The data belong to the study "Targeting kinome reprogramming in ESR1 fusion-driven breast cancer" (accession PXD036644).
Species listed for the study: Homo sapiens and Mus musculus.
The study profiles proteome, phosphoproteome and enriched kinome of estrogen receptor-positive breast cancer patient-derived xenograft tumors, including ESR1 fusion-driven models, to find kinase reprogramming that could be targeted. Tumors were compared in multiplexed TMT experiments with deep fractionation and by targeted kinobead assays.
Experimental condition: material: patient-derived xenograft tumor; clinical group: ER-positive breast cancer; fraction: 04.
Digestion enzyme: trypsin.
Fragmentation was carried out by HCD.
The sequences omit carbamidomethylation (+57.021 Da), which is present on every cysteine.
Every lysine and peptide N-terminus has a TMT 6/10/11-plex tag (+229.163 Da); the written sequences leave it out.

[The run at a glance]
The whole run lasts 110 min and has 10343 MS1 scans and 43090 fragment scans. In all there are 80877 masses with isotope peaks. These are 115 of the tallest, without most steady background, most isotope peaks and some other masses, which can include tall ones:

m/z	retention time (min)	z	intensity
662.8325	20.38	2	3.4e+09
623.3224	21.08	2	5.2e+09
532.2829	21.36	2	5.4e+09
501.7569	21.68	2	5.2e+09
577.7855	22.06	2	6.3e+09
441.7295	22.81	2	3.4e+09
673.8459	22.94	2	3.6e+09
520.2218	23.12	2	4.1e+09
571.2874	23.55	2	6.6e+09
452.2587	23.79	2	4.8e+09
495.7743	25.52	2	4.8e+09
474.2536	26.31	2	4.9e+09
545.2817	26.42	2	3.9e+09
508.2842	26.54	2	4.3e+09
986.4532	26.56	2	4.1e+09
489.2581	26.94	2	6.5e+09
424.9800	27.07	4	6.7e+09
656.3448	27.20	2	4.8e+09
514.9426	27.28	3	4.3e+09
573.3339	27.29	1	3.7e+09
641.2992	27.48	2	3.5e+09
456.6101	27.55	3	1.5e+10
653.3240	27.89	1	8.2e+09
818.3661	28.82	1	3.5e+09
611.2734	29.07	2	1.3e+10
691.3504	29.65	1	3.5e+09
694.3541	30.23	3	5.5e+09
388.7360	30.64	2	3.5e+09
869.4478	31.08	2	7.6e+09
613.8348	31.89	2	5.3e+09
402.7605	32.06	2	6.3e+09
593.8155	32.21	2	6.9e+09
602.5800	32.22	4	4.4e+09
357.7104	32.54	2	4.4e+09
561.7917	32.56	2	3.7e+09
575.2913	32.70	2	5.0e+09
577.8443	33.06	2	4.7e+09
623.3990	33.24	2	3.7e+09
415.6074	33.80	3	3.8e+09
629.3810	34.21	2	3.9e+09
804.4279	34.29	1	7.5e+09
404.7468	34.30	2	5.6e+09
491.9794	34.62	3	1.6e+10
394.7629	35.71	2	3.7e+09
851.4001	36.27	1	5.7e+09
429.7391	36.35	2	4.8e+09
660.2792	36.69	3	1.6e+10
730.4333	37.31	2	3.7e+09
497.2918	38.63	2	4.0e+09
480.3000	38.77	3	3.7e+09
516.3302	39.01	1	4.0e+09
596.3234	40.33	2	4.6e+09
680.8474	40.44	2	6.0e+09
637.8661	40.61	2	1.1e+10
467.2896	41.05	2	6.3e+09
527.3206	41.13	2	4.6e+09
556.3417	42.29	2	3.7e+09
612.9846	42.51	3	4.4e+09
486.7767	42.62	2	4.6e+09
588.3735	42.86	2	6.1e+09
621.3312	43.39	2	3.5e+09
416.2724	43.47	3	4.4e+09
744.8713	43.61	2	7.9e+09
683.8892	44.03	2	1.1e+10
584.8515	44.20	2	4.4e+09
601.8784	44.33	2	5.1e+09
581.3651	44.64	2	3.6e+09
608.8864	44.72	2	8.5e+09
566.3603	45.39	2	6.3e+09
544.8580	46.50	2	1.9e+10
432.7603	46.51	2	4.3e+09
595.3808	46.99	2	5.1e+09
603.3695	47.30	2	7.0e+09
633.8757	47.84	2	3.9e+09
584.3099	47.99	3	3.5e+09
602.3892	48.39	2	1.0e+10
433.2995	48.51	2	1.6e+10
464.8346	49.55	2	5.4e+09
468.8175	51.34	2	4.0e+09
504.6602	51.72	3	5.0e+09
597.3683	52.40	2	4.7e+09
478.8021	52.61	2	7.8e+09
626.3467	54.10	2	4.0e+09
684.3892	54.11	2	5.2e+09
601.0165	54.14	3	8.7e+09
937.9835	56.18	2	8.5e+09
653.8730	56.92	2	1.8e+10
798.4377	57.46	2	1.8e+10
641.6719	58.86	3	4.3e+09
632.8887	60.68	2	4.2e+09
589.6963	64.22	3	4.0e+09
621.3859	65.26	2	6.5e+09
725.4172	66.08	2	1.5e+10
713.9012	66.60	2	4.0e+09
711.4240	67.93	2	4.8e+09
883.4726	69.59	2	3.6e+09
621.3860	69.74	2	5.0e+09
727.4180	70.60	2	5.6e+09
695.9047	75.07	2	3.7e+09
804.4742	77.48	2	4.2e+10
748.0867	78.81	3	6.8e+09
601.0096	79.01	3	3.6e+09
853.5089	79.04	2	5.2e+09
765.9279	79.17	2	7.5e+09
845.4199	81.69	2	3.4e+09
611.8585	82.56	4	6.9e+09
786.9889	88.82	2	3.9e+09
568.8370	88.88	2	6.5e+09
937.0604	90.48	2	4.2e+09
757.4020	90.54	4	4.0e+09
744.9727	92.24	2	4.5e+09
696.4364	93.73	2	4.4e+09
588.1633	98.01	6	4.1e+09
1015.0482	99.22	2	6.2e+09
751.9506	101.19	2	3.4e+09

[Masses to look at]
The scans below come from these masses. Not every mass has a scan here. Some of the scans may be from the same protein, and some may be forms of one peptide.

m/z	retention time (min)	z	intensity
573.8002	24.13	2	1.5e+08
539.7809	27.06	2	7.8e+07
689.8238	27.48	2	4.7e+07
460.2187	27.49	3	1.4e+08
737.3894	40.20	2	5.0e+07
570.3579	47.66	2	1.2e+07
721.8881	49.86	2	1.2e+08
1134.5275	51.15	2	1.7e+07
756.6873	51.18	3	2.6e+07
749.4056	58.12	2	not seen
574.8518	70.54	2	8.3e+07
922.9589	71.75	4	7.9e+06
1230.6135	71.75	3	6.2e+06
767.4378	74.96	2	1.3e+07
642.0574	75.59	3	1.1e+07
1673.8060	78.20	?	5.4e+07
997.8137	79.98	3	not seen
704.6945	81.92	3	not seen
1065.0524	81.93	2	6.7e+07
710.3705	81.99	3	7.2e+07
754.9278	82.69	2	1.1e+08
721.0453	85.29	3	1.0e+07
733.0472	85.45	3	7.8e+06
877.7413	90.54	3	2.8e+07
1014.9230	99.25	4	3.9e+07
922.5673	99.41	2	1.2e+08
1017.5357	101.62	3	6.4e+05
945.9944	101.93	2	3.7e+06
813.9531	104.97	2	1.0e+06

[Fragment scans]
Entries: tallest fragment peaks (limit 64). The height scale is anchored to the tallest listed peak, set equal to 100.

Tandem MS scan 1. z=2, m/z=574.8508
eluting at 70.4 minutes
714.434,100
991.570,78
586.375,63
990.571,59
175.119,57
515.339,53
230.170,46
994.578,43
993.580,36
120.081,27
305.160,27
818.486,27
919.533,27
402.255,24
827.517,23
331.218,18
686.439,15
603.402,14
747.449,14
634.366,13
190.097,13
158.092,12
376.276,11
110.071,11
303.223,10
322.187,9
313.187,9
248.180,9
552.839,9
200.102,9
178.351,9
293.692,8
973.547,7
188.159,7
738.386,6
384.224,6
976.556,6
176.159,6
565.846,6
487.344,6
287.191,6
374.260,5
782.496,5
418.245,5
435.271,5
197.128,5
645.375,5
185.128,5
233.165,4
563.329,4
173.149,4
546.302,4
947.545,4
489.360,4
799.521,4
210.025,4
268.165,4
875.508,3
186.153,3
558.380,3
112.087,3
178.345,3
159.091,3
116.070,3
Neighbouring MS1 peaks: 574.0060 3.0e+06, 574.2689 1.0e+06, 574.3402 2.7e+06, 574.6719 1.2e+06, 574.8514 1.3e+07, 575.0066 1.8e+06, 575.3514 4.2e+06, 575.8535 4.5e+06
ID: TALAQIFR
How sure: confident
Other possibilities: none close
Source protein: Intraflagellar transport protein 27 homolog (IFT27, Q9BW83, Homo sapiens)
Fragment ions:
112.087: imm. R-NH3
120.081: imm. F
158.092: y1-NH3
175.119: y1
185.128: internal AL
200.102: internal AQ
230.170: intact tag
303.223: a1
305.160: y2-NH3
313.187: internal LAQ
322.187: y2
331.218: b1
374.260: a2
384.224: internal ALAQ
402.255: b2
418.245: y3-NH3
435.271: y3
487.344: a3
515.339: b3
546.302: y4-NH3
558.380: a4
563.329: y4
565.846: p-H2O++
586.375: b4
634.366: y5
686.439: a5
714.434: b5
747.449: y6
799.521: a6
818.486: y7
827.517: b6

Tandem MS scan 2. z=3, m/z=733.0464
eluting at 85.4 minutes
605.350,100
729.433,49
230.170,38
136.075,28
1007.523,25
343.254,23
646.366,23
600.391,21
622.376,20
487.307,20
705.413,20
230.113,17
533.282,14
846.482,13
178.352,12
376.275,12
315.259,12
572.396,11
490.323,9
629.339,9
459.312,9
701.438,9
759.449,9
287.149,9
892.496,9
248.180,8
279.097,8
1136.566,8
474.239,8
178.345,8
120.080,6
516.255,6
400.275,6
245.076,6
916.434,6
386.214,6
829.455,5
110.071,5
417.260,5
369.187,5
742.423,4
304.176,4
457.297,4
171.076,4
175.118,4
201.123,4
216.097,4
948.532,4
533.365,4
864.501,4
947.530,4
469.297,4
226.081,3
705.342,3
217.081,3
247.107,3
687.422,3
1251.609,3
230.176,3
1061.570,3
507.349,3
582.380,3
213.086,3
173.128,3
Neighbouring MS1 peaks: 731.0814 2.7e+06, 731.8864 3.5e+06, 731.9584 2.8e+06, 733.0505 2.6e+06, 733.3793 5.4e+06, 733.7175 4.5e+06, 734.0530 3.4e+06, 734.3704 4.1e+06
ID: LGSLEYDENTSIIFRPN
How sure: confident
Other possibilities: none close
Source protein: Protein virilizer homolog (VIRMA, Q69YN4, Homo sapiens)
Fragment ions:
120.080: imm. F
136.075: imm. Y
173.128: internal SL-CO
201.123: internal SL
213.086: y2-NH3
216.097: internal NT
217.081: internal DE-CO
230.113: y2
230.170: intact tag
245.076: internal DE
279.097: internal YD
304.176: internal FR
315.259: a1
343.254: b1
369.187: y3-NH3
386.214: y3
400.275: b2
417.260: internal IFR
459.312: a3
469.297: b3-H2O
487.307: b3
516.255: y4-NH3
533.282: y4
572.396: a4
582.380: b4-H2O
600.391: b4
629.339: y5-NH3
646.366: y5
701.438: a5
729.433: b5
742.423: y6-NH3
759.449: y6
829.455: y7-NH3
846.482: y7
864.501: a6
892.496: b6
947.530: y8
948.532: y8 iso1
1007.523: b7
1061.570: y9
1136.566: b8

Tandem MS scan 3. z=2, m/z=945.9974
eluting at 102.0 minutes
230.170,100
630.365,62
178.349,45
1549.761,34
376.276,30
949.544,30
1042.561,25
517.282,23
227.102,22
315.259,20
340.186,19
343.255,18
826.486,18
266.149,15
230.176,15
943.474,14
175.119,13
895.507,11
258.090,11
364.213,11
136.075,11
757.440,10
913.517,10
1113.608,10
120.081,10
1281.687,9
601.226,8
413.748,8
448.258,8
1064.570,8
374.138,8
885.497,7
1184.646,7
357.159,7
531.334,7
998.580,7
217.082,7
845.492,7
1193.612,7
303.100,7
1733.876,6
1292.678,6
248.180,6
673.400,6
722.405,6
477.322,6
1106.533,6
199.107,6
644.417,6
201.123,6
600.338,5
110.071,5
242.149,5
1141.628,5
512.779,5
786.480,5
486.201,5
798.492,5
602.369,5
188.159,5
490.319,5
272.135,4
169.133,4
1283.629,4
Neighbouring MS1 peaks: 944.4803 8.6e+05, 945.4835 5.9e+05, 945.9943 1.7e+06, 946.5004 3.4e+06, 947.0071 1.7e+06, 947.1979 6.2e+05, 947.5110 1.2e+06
ID: none found

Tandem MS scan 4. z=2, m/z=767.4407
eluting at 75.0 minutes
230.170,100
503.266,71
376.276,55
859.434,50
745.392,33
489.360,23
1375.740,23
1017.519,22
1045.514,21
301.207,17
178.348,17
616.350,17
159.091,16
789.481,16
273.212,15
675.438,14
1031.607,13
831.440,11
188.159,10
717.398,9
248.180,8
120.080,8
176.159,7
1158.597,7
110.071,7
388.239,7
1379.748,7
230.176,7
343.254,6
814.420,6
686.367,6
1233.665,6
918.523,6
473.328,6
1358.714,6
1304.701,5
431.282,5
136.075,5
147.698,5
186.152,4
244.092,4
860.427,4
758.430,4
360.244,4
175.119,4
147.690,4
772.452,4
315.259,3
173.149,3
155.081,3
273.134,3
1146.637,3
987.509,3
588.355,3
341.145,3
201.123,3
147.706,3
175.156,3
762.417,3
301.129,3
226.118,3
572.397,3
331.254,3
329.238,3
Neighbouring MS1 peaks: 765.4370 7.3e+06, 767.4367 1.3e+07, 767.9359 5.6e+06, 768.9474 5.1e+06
ID: ASDLENWIK
How sure: probable
Other possibilities: none close
Source protein: Spectrin alpha chain, erythrocytic 1 (Spta1, P08032, Mus musculus)
Fragment ions:
159.091: imm. W
230.170: intact tag
244.092: internal EN
273.134: internal NW-CO
273.212: a1
301.129: internal NW
301.207: b1
360.244: a2
376.276: y1
388.239: b2
489.360: y2
503.266: b3
588.355: a4
616.350: b4
675.438: y3
717.398: a5
745.392: b5
758.430: p-H2O++
772.452: y4-NH3
789.481: y4
831.440: a6
859.434: b6
918.523: y5
1017.519: a7
1031.607: y6
1045.514: b7
1146.637: y7
1158.597: b8
1233.665: y8

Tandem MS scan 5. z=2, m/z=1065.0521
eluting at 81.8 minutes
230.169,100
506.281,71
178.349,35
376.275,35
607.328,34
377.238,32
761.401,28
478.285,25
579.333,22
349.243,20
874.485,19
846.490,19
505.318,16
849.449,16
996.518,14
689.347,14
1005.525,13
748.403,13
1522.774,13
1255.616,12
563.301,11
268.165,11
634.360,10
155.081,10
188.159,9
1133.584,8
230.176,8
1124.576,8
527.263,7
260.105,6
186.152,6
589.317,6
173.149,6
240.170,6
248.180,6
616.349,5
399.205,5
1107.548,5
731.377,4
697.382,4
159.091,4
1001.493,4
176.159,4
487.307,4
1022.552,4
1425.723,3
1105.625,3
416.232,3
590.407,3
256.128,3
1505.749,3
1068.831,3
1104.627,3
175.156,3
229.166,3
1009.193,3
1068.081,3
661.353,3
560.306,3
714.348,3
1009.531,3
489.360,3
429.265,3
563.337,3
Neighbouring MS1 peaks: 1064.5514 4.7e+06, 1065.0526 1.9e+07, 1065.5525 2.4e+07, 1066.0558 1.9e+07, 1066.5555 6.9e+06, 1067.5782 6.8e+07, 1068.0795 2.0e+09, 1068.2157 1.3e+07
ID: FETPGIMQFTNEEK
How sure: confident
Other possibilities: none close
Source protein: 2-oxoglutarate dehydrogenase complex component E1 (Ogdh, Q60597, Mus musculus)
Fragment ions:
155.081: internal PG
230.169: intact tag
256.128: internal TPG
260.105: internal MQ
268.165: internal PGI
349.243: a1
376.275: y1
377.238: b1
399.205: internal PGIM
478.285: a2
487.307: y2-H2O
505.318: y2
506.281: b2
527.263: internal PGIMQ
579.333: a3
589.317: b3-H2O
607.328: b3
616.349: y3-H2O
634.360: y3
731.377: y4-NH3
748.403: y4
761.401: b5
846.490: a6
849.449: y5
874.485: b6
996.518: y6
1005.525: b7
1107.548: y7-NH3
1124.576: y7
1133.584: b8
1255.616: y8
1425.723: y10
1505.749: y11-NH3
1522.774: y11

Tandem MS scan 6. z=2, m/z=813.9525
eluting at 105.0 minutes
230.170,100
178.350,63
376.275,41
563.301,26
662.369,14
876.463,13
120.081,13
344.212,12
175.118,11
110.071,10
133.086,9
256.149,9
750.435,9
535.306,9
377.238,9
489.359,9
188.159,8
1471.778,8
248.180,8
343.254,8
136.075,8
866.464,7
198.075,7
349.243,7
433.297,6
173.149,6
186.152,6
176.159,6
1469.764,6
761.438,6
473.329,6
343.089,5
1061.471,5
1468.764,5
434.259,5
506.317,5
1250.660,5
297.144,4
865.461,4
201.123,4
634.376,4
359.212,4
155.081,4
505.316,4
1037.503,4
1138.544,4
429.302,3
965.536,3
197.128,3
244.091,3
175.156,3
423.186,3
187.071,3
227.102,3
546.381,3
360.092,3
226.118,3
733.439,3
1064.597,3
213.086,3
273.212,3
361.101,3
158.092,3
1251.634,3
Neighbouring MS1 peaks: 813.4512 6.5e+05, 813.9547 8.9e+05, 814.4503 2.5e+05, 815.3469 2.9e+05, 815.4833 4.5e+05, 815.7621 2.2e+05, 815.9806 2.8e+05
ID: no reliable match

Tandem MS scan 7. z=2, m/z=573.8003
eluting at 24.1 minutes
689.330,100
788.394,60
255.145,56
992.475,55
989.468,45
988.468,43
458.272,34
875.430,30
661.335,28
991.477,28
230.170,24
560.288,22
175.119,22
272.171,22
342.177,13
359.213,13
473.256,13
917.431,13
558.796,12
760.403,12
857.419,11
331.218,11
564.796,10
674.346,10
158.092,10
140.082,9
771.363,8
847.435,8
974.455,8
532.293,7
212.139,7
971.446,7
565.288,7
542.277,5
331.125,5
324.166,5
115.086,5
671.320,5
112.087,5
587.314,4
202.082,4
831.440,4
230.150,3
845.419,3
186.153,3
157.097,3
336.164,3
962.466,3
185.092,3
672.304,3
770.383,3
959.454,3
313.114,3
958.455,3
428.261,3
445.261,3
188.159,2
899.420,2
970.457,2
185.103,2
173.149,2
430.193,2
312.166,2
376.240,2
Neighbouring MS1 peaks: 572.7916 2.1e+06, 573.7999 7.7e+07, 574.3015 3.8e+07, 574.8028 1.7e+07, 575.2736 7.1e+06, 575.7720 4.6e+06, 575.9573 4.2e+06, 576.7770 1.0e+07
ID: ENSEVSPR
How sure: confident
Other possibilities: none close
Source protein: Inositol 1,4,5-trisphosphate-gated calcium channel ITPR3 (ITPR3, Q14573, Homo sapiens)
Fragment ions:
112.087: imm. R-NH3
157.097: internal SP-CO
158.092: y1-NH3
175.119: y1
185.092: internal SP
202.082: internal NS
230.170: intact tag
255.145: y2-NH3
272.171: y2
313.114: internal NSE-H2O
331.125: internal NSE
331.218: a1
342.177: y3-NH3
359.213: b1
430.193: internal NSEV
445.261: a2
458.272: y4
473.256: b2
532.293: a3
542.277: b3-H2O
560.288: b3
564.796: p-H2O++
565.288: p-NH3++
587.314: y5
661.335: a4
671.320: b4-H2O
672.304: b4-NH3
674.346: y6
689.330: b4
760.403: a5
770.383: b5-H2O
788.394: b5
847.435: a6
857.419: b6-H2O
875.430: b6

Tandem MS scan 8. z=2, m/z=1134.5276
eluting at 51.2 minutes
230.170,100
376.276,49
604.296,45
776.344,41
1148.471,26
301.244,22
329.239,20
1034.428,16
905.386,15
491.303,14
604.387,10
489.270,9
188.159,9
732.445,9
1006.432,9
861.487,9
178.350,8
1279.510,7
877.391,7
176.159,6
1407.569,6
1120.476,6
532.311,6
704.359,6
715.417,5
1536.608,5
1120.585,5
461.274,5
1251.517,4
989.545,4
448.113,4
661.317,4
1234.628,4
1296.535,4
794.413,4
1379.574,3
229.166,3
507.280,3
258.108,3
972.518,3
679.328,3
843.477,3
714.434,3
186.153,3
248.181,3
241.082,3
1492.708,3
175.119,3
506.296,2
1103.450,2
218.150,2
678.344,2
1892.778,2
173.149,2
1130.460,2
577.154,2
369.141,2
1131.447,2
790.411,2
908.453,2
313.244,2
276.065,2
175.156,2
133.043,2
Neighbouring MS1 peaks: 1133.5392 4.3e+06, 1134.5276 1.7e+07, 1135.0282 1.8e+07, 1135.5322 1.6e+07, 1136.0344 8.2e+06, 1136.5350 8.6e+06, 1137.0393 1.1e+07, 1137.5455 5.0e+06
ID: VCDGDEENMQEQLDK
How sure: confident
Other possibilities: none close
Source protein: Spectrin alpha chain, erythrocytic 1 (Spta1, P08032, Mus musculus)
Fragment ions:
133.043: imm. C(cam)
230.170: intact tag
258.108: internal QE
276.065: internal CD
301.244: a1
329.239: b1
376.276: y1
448.113: internal CDGD
461.274: a2
489.270: b2
491.303: y2
604.296: b3
604.387: y3
661.317: b4
714.434: y4-H2O
715.417: y4-NH3
732.445: y4
776.344: b5
843.477: y5-H2O
861.487: y5
877.391: a6
905.386: b6
972.518: y6-NH3
989.545: y6
1006.432: a7
1034.428: b7
1120.476: a8
1120.585: y7
1130.460: b8-H2O
1131.447: b8-NH3
1148.471: b8
1234.628: y8
1251.517: a9
1279.510: b9
1379.574: a10
1407.569: b10
1492.708: y10
1536.608: b11
1892.778: b14

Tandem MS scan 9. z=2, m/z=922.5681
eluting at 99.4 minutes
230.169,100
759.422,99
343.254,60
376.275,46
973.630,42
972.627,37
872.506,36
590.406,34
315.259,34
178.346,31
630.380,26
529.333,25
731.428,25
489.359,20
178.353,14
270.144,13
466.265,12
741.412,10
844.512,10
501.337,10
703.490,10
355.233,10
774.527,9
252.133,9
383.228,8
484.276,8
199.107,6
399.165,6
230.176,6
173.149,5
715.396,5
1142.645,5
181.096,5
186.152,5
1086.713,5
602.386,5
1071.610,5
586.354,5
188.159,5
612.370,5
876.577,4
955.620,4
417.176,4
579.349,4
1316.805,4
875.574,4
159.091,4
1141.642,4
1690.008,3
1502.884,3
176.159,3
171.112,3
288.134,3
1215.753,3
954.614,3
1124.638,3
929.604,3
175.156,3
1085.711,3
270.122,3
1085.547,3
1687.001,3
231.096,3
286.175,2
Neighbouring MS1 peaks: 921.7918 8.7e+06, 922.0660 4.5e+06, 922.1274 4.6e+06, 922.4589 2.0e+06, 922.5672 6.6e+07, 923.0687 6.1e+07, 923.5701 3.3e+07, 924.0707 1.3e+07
ID: LWTEIPTAITIK
How sure: confident
Other possibilities: none close
Source protein: Inositol 1,4,5-trisphosphate-gated calcium channel ITPR3 (ITPR3, Q14573, Homo sapiens)
Fragment ions:
159.091: imm. W
171.112: internal PT-CO
181.096: internal PT-H2O
199.107: internal PT
230.169: intact tag
231.096: internal TE
252.133: internal PTA-H2O
270.122: internal WT-H2O
270.144: internal PTA
286.175: internal TAI
288.134: internal WT
315.259: a1
343.254: b1
376.275: y1
383.228: internal IPTA
399.165: internal WTE-H2O
417.176: internal WTE
484.276: internal PTAIT
489.359: y2
501.337: a2
529.333: b2
590.406: y3
602.386: a3
612.370: b3-H2O
630.380: b3
703.490: y4
731.428: a4
741.412: b4-H2O
759.422: b4
774.527: y5
844.512: a5
872.506: b5
875.574: y6
876.577: y6 iso1
954.614: y7-H2O
972.627: y7
973.630: y7 iso1
1085.711: y8
1141.642: b8

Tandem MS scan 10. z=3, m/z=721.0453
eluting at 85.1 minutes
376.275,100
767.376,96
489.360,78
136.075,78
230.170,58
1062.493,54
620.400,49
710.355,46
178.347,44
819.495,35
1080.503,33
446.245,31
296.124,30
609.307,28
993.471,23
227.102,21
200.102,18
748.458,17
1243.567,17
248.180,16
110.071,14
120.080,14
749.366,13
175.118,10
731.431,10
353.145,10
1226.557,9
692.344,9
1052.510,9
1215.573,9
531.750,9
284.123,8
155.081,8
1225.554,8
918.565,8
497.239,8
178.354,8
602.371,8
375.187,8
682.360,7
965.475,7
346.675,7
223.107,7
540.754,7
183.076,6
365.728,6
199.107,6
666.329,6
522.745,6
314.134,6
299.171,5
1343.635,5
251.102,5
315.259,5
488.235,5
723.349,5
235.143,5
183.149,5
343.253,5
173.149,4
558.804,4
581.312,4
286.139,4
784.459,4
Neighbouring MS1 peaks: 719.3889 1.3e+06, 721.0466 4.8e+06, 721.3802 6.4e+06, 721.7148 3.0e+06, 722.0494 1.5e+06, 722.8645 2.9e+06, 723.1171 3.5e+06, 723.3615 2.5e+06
ID: TDYTGPESYVAQMIK
How sure: confident
Other possibilities: none close
Source protein: Inositol 1,4,5-trisphosphate-gated calcium channel ITPR3 (ITPR3, Q14573, Homo sapiens)
Fragment ions:
136.075: imm. Y
155.081: internal GP
199.107: internal PE-CO
200.102: internal AQ
223.107: internal SY-CO
227.102: internal PE
230.170: intact tag
251.102: internal SY
284.123: internal GPE
296.124: internal PES-H2O
299.171: internal VAQ
314.134: internal PES
376.275: y1
446.245: b2
489.360: y2
581.312: a3
609.307: b3
620.400: y3
682.360: a4
692.344: b4-H2O
710.355: b4
731.431: y4-NH3
748.458: y4
749.366: b5-H2O
767.376: b5
819.495: y5
918.565: y6
965.475: a7
993.471: b7
1052.510: a8
1062.493: b8-H2O
1080.503: b8
1215.573: a9
1225.554: b9-H2O
1226.557: b9-H2O iso1
1243.567: b9

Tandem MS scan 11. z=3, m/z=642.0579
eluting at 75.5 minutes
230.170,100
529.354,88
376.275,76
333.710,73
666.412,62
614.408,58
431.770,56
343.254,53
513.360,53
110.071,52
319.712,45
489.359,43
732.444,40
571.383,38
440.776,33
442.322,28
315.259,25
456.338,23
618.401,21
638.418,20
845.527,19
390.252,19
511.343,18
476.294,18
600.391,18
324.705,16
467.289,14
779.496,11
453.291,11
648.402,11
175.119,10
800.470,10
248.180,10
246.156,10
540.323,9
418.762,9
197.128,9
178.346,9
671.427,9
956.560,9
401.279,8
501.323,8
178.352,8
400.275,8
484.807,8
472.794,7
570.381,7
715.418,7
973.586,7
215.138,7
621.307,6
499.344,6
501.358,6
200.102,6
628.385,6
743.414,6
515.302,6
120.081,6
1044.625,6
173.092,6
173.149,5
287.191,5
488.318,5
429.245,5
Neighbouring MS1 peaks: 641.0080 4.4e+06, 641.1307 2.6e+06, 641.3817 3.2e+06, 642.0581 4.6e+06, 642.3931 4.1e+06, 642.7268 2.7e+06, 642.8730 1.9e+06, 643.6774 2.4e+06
ID: LVSHLTAQLNELK
How sure: confident
Other possibilities: none close
Source protein: Inositol 1,4,5-trisphosphate-gated calcium channel ITPR3 (ITPR3, Q14573, Homo sapiens)
Fragment ions:
110.071: imm. H
173.092: internal TA
197.128: internal LT-H2O
200.102: internal AQ
215.138: internal LT
230.170: intact tag
315.259: a1
324.705: b4-H2O++
333.710: b4++
343.254: b1
376.275: y1
390.252: b5++
431.770: b6-H2O++
440.776: b6++
442.322: b2
467.289: b7-H2O++
476.294: b7++
489.359: y2
501.358: a3
511.343: b3-H2O
529.354: b3
540.323: b8++
600.391: y3-H2O
618.401: y3
638.418: a4
648.402: b4-H2O
666.412: b4
715.418: y4-NH3
732.444: y4
779.496: b5
845.527: y5
956.560: y6-NH3
973.586: y6
1044.625: y7

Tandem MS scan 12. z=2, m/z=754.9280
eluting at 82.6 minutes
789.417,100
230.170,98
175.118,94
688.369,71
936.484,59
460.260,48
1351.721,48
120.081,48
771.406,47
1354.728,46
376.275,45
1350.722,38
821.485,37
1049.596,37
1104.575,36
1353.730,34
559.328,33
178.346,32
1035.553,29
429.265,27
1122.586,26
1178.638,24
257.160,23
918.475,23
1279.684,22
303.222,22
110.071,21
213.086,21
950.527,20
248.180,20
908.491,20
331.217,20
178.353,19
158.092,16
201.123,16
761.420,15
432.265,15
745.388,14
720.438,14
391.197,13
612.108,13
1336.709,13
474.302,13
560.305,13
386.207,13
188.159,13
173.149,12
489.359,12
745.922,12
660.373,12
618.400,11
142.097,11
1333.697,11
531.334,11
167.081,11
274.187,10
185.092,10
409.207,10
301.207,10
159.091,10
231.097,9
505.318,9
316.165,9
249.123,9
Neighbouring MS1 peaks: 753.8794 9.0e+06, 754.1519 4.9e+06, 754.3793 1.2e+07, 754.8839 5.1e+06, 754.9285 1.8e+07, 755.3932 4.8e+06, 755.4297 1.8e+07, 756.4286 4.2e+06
ID: TEVETFVSLVR
How sure: confident
Other possibilities: none close
Source protein: Inositol 1,4,5-trisphosphate-gated calcium channel ITPR3 (ITPR3, Q14573, Homo sapiens)
Fragment ions:
120.081: imm. F
158.092: y1-NH3
175.118: y1
201.123: internal SL
213.086: internal ET-H2O
230.170: intact tag
231.097: internal ET
249.123: internal TF
257.160: y2-NH3
274.187: y2
303.222: a1
331.217: b1
432.265: a2
460.260: b2
474.302: y4
531.334: a3
559.328: b3
660.373: a4
688.369: b4
720.438: y6
745.922: p-H2O++
761.420: a5
771.406: b5-H2O
789.417: b5
821.485: y7
908.491: a6
918.475: b6-H2O
936.484: b6
950.527: y8
1035.553: b7
1049.596: y9
1104.575: b8-H2O
1122.586: b8
1178.638: y10

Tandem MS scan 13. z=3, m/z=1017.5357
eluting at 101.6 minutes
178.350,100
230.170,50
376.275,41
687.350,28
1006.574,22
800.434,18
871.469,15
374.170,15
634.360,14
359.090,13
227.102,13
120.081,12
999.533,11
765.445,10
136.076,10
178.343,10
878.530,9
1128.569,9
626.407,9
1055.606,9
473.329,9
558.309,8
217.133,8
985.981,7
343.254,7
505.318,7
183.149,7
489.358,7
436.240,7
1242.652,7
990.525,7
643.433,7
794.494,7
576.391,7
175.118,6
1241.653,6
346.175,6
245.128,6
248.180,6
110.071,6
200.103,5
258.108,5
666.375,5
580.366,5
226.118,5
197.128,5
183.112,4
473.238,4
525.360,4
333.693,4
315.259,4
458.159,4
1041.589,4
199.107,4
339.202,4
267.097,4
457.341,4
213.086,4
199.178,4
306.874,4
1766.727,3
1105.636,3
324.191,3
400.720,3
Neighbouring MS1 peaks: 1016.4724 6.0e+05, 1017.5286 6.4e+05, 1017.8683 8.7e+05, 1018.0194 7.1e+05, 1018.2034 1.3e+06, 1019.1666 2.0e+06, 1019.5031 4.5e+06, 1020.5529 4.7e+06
ID: DLNDLAQELISSGTFNIDQIEEK
How sure: probable
Other possibilities: none close
Source protein: Spectrin alpha chain, erythrocytic 1 (Spta1, P08032, Mus musculus)
Fragment ions:
120.081: imm. F
230.170: intact tag
376.275: y1
505.318: y2
634.360: y3
687.350: b4
800.434: b5
871.469: b6
990.525: y6
999.533: b7
1128.569: b8
1241.653: b9
1242.652: b9 iso1

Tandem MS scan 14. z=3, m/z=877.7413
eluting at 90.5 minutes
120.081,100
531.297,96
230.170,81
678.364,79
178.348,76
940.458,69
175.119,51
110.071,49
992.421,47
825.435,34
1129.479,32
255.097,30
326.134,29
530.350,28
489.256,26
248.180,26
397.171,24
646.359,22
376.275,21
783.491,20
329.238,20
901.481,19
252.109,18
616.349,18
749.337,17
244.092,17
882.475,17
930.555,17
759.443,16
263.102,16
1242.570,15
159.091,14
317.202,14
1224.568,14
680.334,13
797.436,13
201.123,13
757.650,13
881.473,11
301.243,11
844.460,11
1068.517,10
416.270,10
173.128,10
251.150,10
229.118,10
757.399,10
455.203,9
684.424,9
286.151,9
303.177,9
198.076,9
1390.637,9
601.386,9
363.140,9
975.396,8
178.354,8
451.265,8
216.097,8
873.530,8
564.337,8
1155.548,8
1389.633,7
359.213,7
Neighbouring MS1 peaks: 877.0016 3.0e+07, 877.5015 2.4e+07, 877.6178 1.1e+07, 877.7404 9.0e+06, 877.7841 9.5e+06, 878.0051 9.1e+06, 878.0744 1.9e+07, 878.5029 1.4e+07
ID: VSDFFDQSSFLHNEMEWQR
How sure: confident
Other possibilities: none close
Source protein: Inositol 1,4,5-trisphosphate-gated calcium channel ITPR3 (ITPR3, Q14573, Homo sapiens)
Fragment ions:
110.071: imm. H
120.081: imm. F
159.091: imm. W
175.119: y1
216.097: internal QS
230.170: intact tag
244.092: internal DQ
251.150: internal LH
252.109: internal HN
263.102: internal DF
286.151: y2-NH3
301.243: a1
303.177: y2
329.238: b1
416.270: b2
489.256: y3
531.297: b3
678.364: b4
749.337: y5
797.436: a5
825.435: b5
940.458: b6
975.396: y7-NH3
992.421: y7
1068.517: b7
1129.479: y8
1155.548: b8
1224.568: b9-H2O
1242.570: b9

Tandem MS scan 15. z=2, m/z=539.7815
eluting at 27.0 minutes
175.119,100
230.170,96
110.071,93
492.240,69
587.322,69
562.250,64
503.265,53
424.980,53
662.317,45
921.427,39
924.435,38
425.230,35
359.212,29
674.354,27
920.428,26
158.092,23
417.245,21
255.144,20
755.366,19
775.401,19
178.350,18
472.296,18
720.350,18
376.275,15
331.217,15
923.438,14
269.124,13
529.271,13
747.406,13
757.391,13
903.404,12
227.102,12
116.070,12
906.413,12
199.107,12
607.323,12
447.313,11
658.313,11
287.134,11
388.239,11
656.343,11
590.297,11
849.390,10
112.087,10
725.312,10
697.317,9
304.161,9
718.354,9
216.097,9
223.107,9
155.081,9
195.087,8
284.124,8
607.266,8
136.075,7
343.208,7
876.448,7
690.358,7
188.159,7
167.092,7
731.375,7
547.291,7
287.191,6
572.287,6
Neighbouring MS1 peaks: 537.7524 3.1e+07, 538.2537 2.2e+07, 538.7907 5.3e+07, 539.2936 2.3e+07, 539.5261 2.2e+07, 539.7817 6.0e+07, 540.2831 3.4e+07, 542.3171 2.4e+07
ID: ELDSTER
How sure: confident
Other possibilities: none close
Source protein: Inositol 1,4,5-trisphosphate-gated calcium channel ITPR3 (ITPR3, Q14573, Homo sapiens) (or a close relative)
Fragment ions:
112.087: imm. R-NH3
158.092: y1-NH3
175.119: y1
230.170: intact tag
287.134: y2-NH3
304.161: y2
331.217: a1
359.212: b1
472.296: b2
492.240: y4
587.322: b3
607.266: y5
656.343: b4-H2O
674.354: b4
720.350: y6
747.406: a5
757.391: b5-H2O
775.401: b5

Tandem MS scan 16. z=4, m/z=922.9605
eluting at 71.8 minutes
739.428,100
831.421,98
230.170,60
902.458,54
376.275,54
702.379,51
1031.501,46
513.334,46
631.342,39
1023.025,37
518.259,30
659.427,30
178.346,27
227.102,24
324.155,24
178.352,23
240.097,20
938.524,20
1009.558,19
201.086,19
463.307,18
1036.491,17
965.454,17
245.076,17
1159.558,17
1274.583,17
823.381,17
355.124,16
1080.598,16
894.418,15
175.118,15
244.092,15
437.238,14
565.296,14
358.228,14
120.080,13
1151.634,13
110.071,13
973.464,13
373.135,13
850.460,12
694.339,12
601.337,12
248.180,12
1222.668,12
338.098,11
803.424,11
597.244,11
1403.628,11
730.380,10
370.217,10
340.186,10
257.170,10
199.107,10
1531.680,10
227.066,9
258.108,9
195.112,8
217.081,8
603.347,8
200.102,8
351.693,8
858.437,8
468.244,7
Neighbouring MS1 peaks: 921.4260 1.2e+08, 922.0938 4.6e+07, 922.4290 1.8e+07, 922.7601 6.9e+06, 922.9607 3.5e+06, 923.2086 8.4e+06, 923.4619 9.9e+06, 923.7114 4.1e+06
ID: QCLAEAEQDEQLPPELQEEAAAAAQPEHK
How sure: confident
Other possibilities: none close
Source protein: HUWE1-associated protein modifying stress responses 1 (HAPSTR1, Q14CZ0, Homo sapiens)
Fragment ions:
110.071: imm. H
195.112: internal PP
199.107: internal PE-CO
200.102: internal AQ
201.086: internal AE
217.081: internal DE-CO
227.066: internal DE-H2O
227.102: internal PE
230.170: intact tag
240.097: internal EQ-H2O
244.092: internal QD
245.076: internal DE
257.170: y2++
258.108: internal EQ
324.155: internal PPE
340.186: internal PEL
355.124: internal EQD-H2O
358.228: b1
370.217: y4++
373.135: internal EQD
376.275: y1
437.238: internal LPPE
468.244: internal EQLP
513.334: y2
518.259: b2
565.296: internal PPELQ
603.347: a3
631.342: b3
694.339: internal PPELQE
702.379: b4
739.428: y4
803.424: a5
831.421: b5
850.460: y5-NH3
902.458: b6
938.524: y6
1009.558: y7
1023.025: y17++
1031.501: b7
1080.598: y8
1151.634: y9
1159.558: b8
1222.668: y10
1274.583: b9
1403.628: b10
1531.680: b11

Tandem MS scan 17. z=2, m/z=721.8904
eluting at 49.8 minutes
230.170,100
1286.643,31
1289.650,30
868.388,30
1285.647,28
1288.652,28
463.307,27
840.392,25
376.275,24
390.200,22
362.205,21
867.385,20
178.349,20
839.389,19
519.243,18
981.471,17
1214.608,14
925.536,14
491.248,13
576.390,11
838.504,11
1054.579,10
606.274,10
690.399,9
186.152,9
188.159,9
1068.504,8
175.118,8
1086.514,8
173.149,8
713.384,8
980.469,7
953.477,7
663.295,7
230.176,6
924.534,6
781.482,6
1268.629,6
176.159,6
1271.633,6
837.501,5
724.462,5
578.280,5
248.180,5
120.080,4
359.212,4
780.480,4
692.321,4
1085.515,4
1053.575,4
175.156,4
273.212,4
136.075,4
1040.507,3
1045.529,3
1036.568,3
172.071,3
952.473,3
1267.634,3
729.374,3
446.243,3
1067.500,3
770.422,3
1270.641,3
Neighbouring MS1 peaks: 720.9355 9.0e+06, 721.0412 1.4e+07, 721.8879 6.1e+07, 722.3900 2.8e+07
ID: CESGGFLSK
How sure: confident
Other possibilities: none close
Source protein: Inositol 1,4,5-trisphosphate-gated calcium channel ITPR3 (ITPR3, Q14573, Homo sapiens)
Fragment ions:
120.080: imm. F
230.170: intact tag
362.205: a1
376.275: y1
390.200: b1
463.307: y2
491.248: a2
519.243: b2
576.390: y3
578.280: a3
606.274: b3
663.295: b4
780.480: y5
837.501: y6
839.389: a6
867.385: b6
924.534: y7
952.473: a7
980.469: b7
1053.575: y8
1067.500: b8

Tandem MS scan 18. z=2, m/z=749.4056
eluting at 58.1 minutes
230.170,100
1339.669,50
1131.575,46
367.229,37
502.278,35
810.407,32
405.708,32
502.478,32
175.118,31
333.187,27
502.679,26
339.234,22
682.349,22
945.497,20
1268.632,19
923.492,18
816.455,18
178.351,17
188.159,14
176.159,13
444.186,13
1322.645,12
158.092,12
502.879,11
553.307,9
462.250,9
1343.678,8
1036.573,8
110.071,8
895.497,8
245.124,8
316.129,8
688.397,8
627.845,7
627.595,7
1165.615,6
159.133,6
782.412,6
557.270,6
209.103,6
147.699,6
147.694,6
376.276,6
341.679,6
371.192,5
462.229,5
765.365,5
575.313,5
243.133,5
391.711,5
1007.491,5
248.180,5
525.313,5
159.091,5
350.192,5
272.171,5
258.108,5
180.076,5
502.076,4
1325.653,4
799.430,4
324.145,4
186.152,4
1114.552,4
ID: HWEQLLEASR
How sure: confident
Other possibilities: none close
Source protein: Spectrin alpha chain, erythrocytic 1 (Spta1, P08032, Mus musculus)
Fragment ions:
110.071: imm. H
158.092: y1-NH3
159.091: imm. W
175.118: y1
230.170: intact tag
243.133: internal LE
245.124: y2-NH3
258.108: internal EQ
316.129: internal WE
333.187: y3
339.234: a1
367.229: b1
371.192: internal EQL
444.186: internal WEQ
462.229: y4
462.250: b5++
525.313: a2
553.307: b2
557.270: internal WEQL
575.313: y5
682.349: b3
688.397: y6
782.412: a4
799.430: y7-NH3
810.407: b4
816.455: y7
895.497: a5
923.492: b5
945.497: y8
1036.573: b6
1114.552: y9-NH3
1131.575: y9
1165.615: b7

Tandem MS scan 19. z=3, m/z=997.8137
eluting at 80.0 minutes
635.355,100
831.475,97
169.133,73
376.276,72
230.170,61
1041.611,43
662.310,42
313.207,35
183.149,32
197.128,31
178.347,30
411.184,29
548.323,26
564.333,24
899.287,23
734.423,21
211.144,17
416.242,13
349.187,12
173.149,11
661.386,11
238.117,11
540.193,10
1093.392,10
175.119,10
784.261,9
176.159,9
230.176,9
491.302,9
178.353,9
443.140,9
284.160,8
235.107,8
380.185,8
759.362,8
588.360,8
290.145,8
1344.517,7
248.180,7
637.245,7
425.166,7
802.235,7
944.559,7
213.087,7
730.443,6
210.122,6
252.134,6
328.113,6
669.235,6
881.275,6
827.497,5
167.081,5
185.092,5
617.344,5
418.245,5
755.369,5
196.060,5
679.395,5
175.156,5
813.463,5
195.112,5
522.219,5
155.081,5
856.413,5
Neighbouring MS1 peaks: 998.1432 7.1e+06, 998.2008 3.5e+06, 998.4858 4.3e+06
ID: T[Phospho]PPGPPPPDDDEDDPVPLPVSGDK
How sure: confident
Other possibilities: none close
Source protein: Protein virilizer homolog (VIRMA, Q69YN4, Homo sapiens)
Fragment ions:
155.081: internal PG
169.133: internal PV-CO
183.149: internal PL-CO
185.092: internal PD-CO
195.112: internal PP
197.128: internal PV
211.144: internal PL
213.087: internal PD
230.170: intact tag
252.134: internal PPG
284.160: internal PVS
328.113: internal PDD
349.187: internal PPGP
376.276: y1
411.184: b1
416.242: y6++
425.166: internal PPDD
443.140: internal PDDD
491.302: y2
522.219: internal PPPDD
540.193: internal PPDDD
548.323: y3
564.333: b4-H3PO4
617.344: y4-H2O
635.355: y4
637.245: internal PPPDDD
661.386: b5-H3PO4
662.310: b4
669.235: internal PPDDDE
734.423: y5
759.362: b5
813.463: y6-H2O
831.475: y6
856.413: b6
944.559: y7
1041.611: y8

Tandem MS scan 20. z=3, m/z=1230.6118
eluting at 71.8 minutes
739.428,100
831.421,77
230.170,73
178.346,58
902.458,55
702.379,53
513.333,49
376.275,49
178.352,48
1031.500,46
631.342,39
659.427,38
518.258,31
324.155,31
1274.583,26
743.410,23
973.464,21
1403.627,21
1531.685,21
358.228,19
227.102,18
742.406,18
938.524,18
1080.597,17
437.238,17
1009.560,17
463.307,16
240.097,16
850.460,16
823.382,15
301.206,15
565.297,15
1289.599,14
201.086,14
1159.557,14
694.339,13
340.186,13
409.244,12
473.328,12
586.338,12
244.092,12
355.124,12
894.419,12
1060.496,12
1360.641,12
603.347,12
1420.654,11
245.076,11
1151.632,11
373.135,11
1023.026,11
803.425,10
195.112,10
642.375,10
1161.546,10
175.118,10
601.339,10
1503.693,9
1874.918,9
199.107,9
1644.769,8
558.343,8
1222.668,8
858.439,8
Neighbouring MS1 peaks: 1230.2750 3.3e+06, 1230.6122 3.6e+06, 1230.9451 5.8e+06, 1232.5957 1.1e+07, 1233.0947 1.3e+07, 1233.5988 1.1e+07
ID: QCLAEAEQDEQLPPELQEEAAAAAQPEHK via the M+1 peak
How sure: confident
Other possibilities: none close
Source protein: HUWE1-associated protein modifying stress responses 1 (HAPSTR1, Q14CZ0, Homo sapiens)
Fragment ions:
195.112: internal PP
199.107: internal PE-CO
201.086: internal AE
227.102: internal PE
230.170: intact tag
244.092: internal QD
245.076: internal DE
324.155: internal PPE
340.186: internal PEL
355.124: internal EQD-H2O
358.228: b1
373.135: internal EQD
376.275: y1
437.238: internal LPPE
513.333: y2
518.258: b2
565.297: internal PPELQ
603.347: a3
631.342: b3
642.375: y3
694.339: internal PPELQE
702.379: b4
739.428: y4
803.425: a5
831.421: b5
850.460: y5-NH3
902.458: b6
938.524: y6
1009.560: y7
1023.026: y17++
1031.500: b7
1080.597: y8
1151.632: y9
1159.557: b8
1222.668: y10
1274.583: b9
1403.627: b10
1503.693: a11
1531.685: b11
1644.769: b12

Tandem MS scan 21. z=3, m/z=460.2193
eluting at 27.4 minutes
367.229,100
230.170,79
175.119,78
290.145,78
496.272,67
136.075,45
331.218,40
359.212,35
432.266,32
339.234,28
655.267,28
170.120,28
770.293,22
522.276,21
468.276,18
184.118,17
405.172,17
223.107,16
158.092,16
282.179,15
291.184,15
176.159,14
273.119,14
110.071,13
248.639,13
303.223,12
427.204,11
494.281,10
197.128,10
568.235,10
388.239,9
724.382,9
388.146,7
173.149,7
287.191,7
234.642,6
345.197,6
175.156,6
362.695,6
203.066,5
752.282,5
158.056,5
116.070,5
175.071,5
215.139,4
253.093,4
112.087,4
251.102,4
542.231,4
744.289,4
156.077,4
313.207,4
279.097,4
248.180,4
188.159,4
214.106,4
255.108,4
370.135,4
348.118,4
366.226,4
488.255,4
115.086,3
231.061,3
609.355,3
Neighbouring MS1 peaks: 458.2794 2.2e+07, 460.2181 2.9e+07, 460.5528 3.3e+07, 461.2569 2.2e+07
ID: HEIDSYDDR
How sure: confident
Other possibilities: none close
Source protein: Spectrin alpha chain, erythrocytic 1 (Spta1, P08032, Mus musculus)
Fragment ions:
110.071: imm. H
112.087: imm. R-NH3
136.075: imm. Y
158.092: y1-NH3
175.071: internal DS-CO
175.119: y1
184.118: b1++
203.066: internal DS
223.107: internal SY-CO
230.170: intact tag
231.061: internal DD
248.639: b2++
251.102: internal SY
273.119: y2-NH3
279.097: internal YD
290.145: y2
339.234: a1
362.695: b4++
367.229: b1
388.146: y3-NH3
405.172: y3
468.276: a2
496.272: b2
568.235: y4
609.355: b3
655.267: y5
724.382: b4
752.282: y6-H2O
770.293: y6

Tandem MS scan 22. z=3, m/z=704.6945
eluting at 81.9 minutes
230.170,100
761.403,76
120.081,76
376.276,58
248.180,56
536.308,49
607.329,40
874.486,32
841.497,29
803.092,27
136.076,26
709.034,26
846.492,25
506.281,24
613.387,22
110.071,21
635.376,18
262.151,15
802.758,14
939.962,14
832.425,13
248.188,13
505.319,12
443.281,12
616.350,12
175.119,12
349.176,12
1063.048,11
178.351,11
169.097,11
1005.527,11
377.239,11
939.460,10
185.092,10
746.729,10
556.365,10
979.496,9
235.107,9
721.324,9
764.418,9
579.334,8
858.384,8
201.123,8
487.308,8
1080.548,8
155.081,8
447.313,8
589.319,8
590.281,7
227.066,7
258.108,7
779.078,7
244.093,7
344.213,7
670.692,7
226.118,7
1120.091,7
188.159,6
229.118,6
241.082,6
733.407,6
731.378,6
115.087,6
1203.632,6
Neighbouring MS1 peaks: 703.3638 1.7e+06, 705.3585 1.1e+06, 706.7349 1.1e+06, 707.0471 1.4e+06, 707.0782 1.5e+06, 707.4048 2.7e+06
Relative to scan 5, the neutral mass is about 17.03 Da lighter. Shared peaks include that scan's b1, b2, b3, b5, b6, b7, y1 and y2. Moved by the same mass: that scan's y4 to 731.378, y5 to 832.425, y6 to 979.496.
ID: FETPGIMQFTN[Ammonia-loss]EEK
How sure: likely
Other possibilities: none close
Source protein: 2-oxoglutarate dehydrogenase complex component E1 (Ogdh, Q60597, Mus musculus), if the peptide is right
Fragment ions:
120.081: imm. F
230.170: intact tag
376.276: y1
377.239: b1
487.308: y2-H2O
505.319: y2
506.281: b2
579.334: a3
589.319: b3-H2O
607.329: b3
616.350: y3-H2O
731.378: y4
733.407: a5
761.403: b5
832.425: y5
846.492: a6
874.486: b6
979.496: y6
1005.527: b7

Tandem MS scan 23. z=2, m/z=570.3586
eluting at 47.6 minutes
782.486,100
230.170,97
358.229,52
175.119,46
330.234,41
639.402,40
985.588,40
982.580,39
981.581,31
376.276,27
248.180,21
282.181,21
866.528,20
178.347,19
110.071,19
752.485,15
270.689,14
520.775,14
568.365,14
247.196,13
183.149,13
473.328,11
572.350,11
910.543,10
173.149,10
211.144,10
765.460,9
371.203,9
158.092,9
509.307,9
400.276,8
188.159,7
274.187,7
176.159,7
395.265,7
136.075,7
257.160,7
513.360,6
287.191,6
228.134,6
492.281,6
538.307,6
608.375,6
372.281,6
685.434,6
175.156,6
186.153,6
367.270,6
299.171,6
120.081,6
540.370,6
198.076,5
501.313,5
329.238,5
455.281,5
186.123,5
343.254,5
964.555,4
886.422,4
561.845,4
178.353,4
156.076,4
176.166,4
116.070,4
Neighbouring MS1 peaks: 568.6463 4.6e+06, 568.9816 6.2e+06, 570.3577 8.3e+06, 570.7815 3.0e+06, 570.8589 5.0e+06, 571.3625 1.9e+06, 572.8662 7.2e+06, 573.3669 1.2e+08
ID: QPIALNVR
How sure: confident
Other possibilities: none close
Source protein: Protein virilizer homolog (VIRMA, Q69YN4, Homo sapiens)
Fragment ions:
158.092: y1-NH3
175.119: y1
183.149: internal PI-CO
211.144: internal PI
228.134: internal LN
230.170: intact tag
257.160: y2-NH3
274.187: y2
282.181: internal PIA
299.171: internal ALN
330.234: a1
358.229: b1
371.203: y3-NH3
395.265: internal PIAL
455.281: b2
501.313: y4
509.307: internal PIALN
540.370: a3
561.845: p-NH3++
568.365: b3
572.350: y5
608.375: internal PIALNV
639.402: b4
685.434: y6
752.485: b5
765.460: y7-NH3
782.486: y7
866.528: b6

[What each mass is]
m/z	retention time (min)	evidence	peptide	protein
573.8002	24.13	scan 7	ENSEVSPR	ITPR3
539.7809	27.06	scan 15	ELDSTER	ITPR3 (or a close relative)
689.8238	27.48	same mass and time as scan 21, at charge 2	HEIDSYDDR	Spta1
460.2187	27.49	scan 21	HEIDSYDDR	Spta1
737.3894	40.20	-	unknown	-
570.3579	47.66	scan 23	QPIALNVR	VIRMA
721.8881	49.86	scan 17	CESGGFLSK	ITPR3
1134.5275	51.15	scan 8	VCDGDEENMQEQLDK	Spta1
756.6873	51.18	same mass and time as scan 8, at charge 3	VCDGDEENMQEQLDK	Spta1
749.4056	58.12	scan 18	HWEQLLEASR	Spta1
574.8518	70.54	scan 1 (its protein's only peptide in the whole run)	TALAQIFR	IFT27 (rests on one peptide)
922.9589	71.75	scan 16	QCLAEAEQDEQLPPELQEEAAAAAQPEHK	HAPSTR1
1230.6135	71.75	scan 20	QCLAEAEQDEQLPPELQEEAAAAAQPEHK via the M+1 peak	HAPSTR1
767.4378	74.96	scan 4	ASDLENWIK	Spta1
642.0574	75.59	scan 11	LVSHLTAQLNELK	ITPR3
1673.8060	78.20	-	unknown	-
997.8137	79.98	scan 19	T[Phospho]PPGPPPPDDDEDDPVPLPVSGDK	VIRMA
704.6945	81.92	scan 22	FETPGIMQFTN[Ammonia-loss]EEK (uncertain)	Ogdh, if the peptide is right
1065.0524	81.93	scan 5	FETPGIMQFTNEEK	Ogdh
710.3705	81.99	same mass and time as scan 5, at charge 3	FETPGIMQFTNEEK	Ogdh
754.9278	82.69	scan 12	TEVETFVSLVR	ITPR3
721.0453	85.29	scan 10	TDYTGPESYVAQMIK	ITPR3
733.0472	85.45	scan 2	LGSLEYDENTSIIFRPN	VIRMA
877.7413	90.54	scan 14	VSDFFDQSSFLHNEMEWQR	ITPR3
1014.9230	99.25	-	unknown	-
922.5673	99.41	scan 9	LWTEIPTAITIK	ITPR3
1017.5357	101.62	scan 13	DLNDLAQELISSGTFNIDQIEEK	Spta1
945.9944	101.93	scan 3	unknown	-
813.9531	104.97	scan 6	unknown	-

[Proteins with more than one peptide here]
- Scans 2, 19 and 23: 3 peptides of Protein virilizer homolog (VIRMA, Q69YN4, Homo sapiens). These scans cover residues 87-103, 184-207 and 447-454 of its 1812 residues.
- Scans 4, 8, 13, 18 and 21: 5 peptides of Spectrin alpha chain, erythrocytic 1 (Spta1, P08032, Mus musculus). These scans cover residues 415-423, 1296-1304, 1568-1582, 1663-1685 and 2012-2021 of its 2415 residues.
- Scans 7, 9, 10, 11, 12, 14, 15 and 17: 8 peptides of Inositol 1,4,5-trisphosphate-gated calcium channel ITPR3 (ITPR3, Q14573, Homo sapiens). These scans cover residues 613-623, 802-813, 1638-1646, 2040-2047, 2168-2186, 2447-2453, 2581-2595 and 2635-2647 of its 2671 residues. 1 of the peptides could also come from a close relative.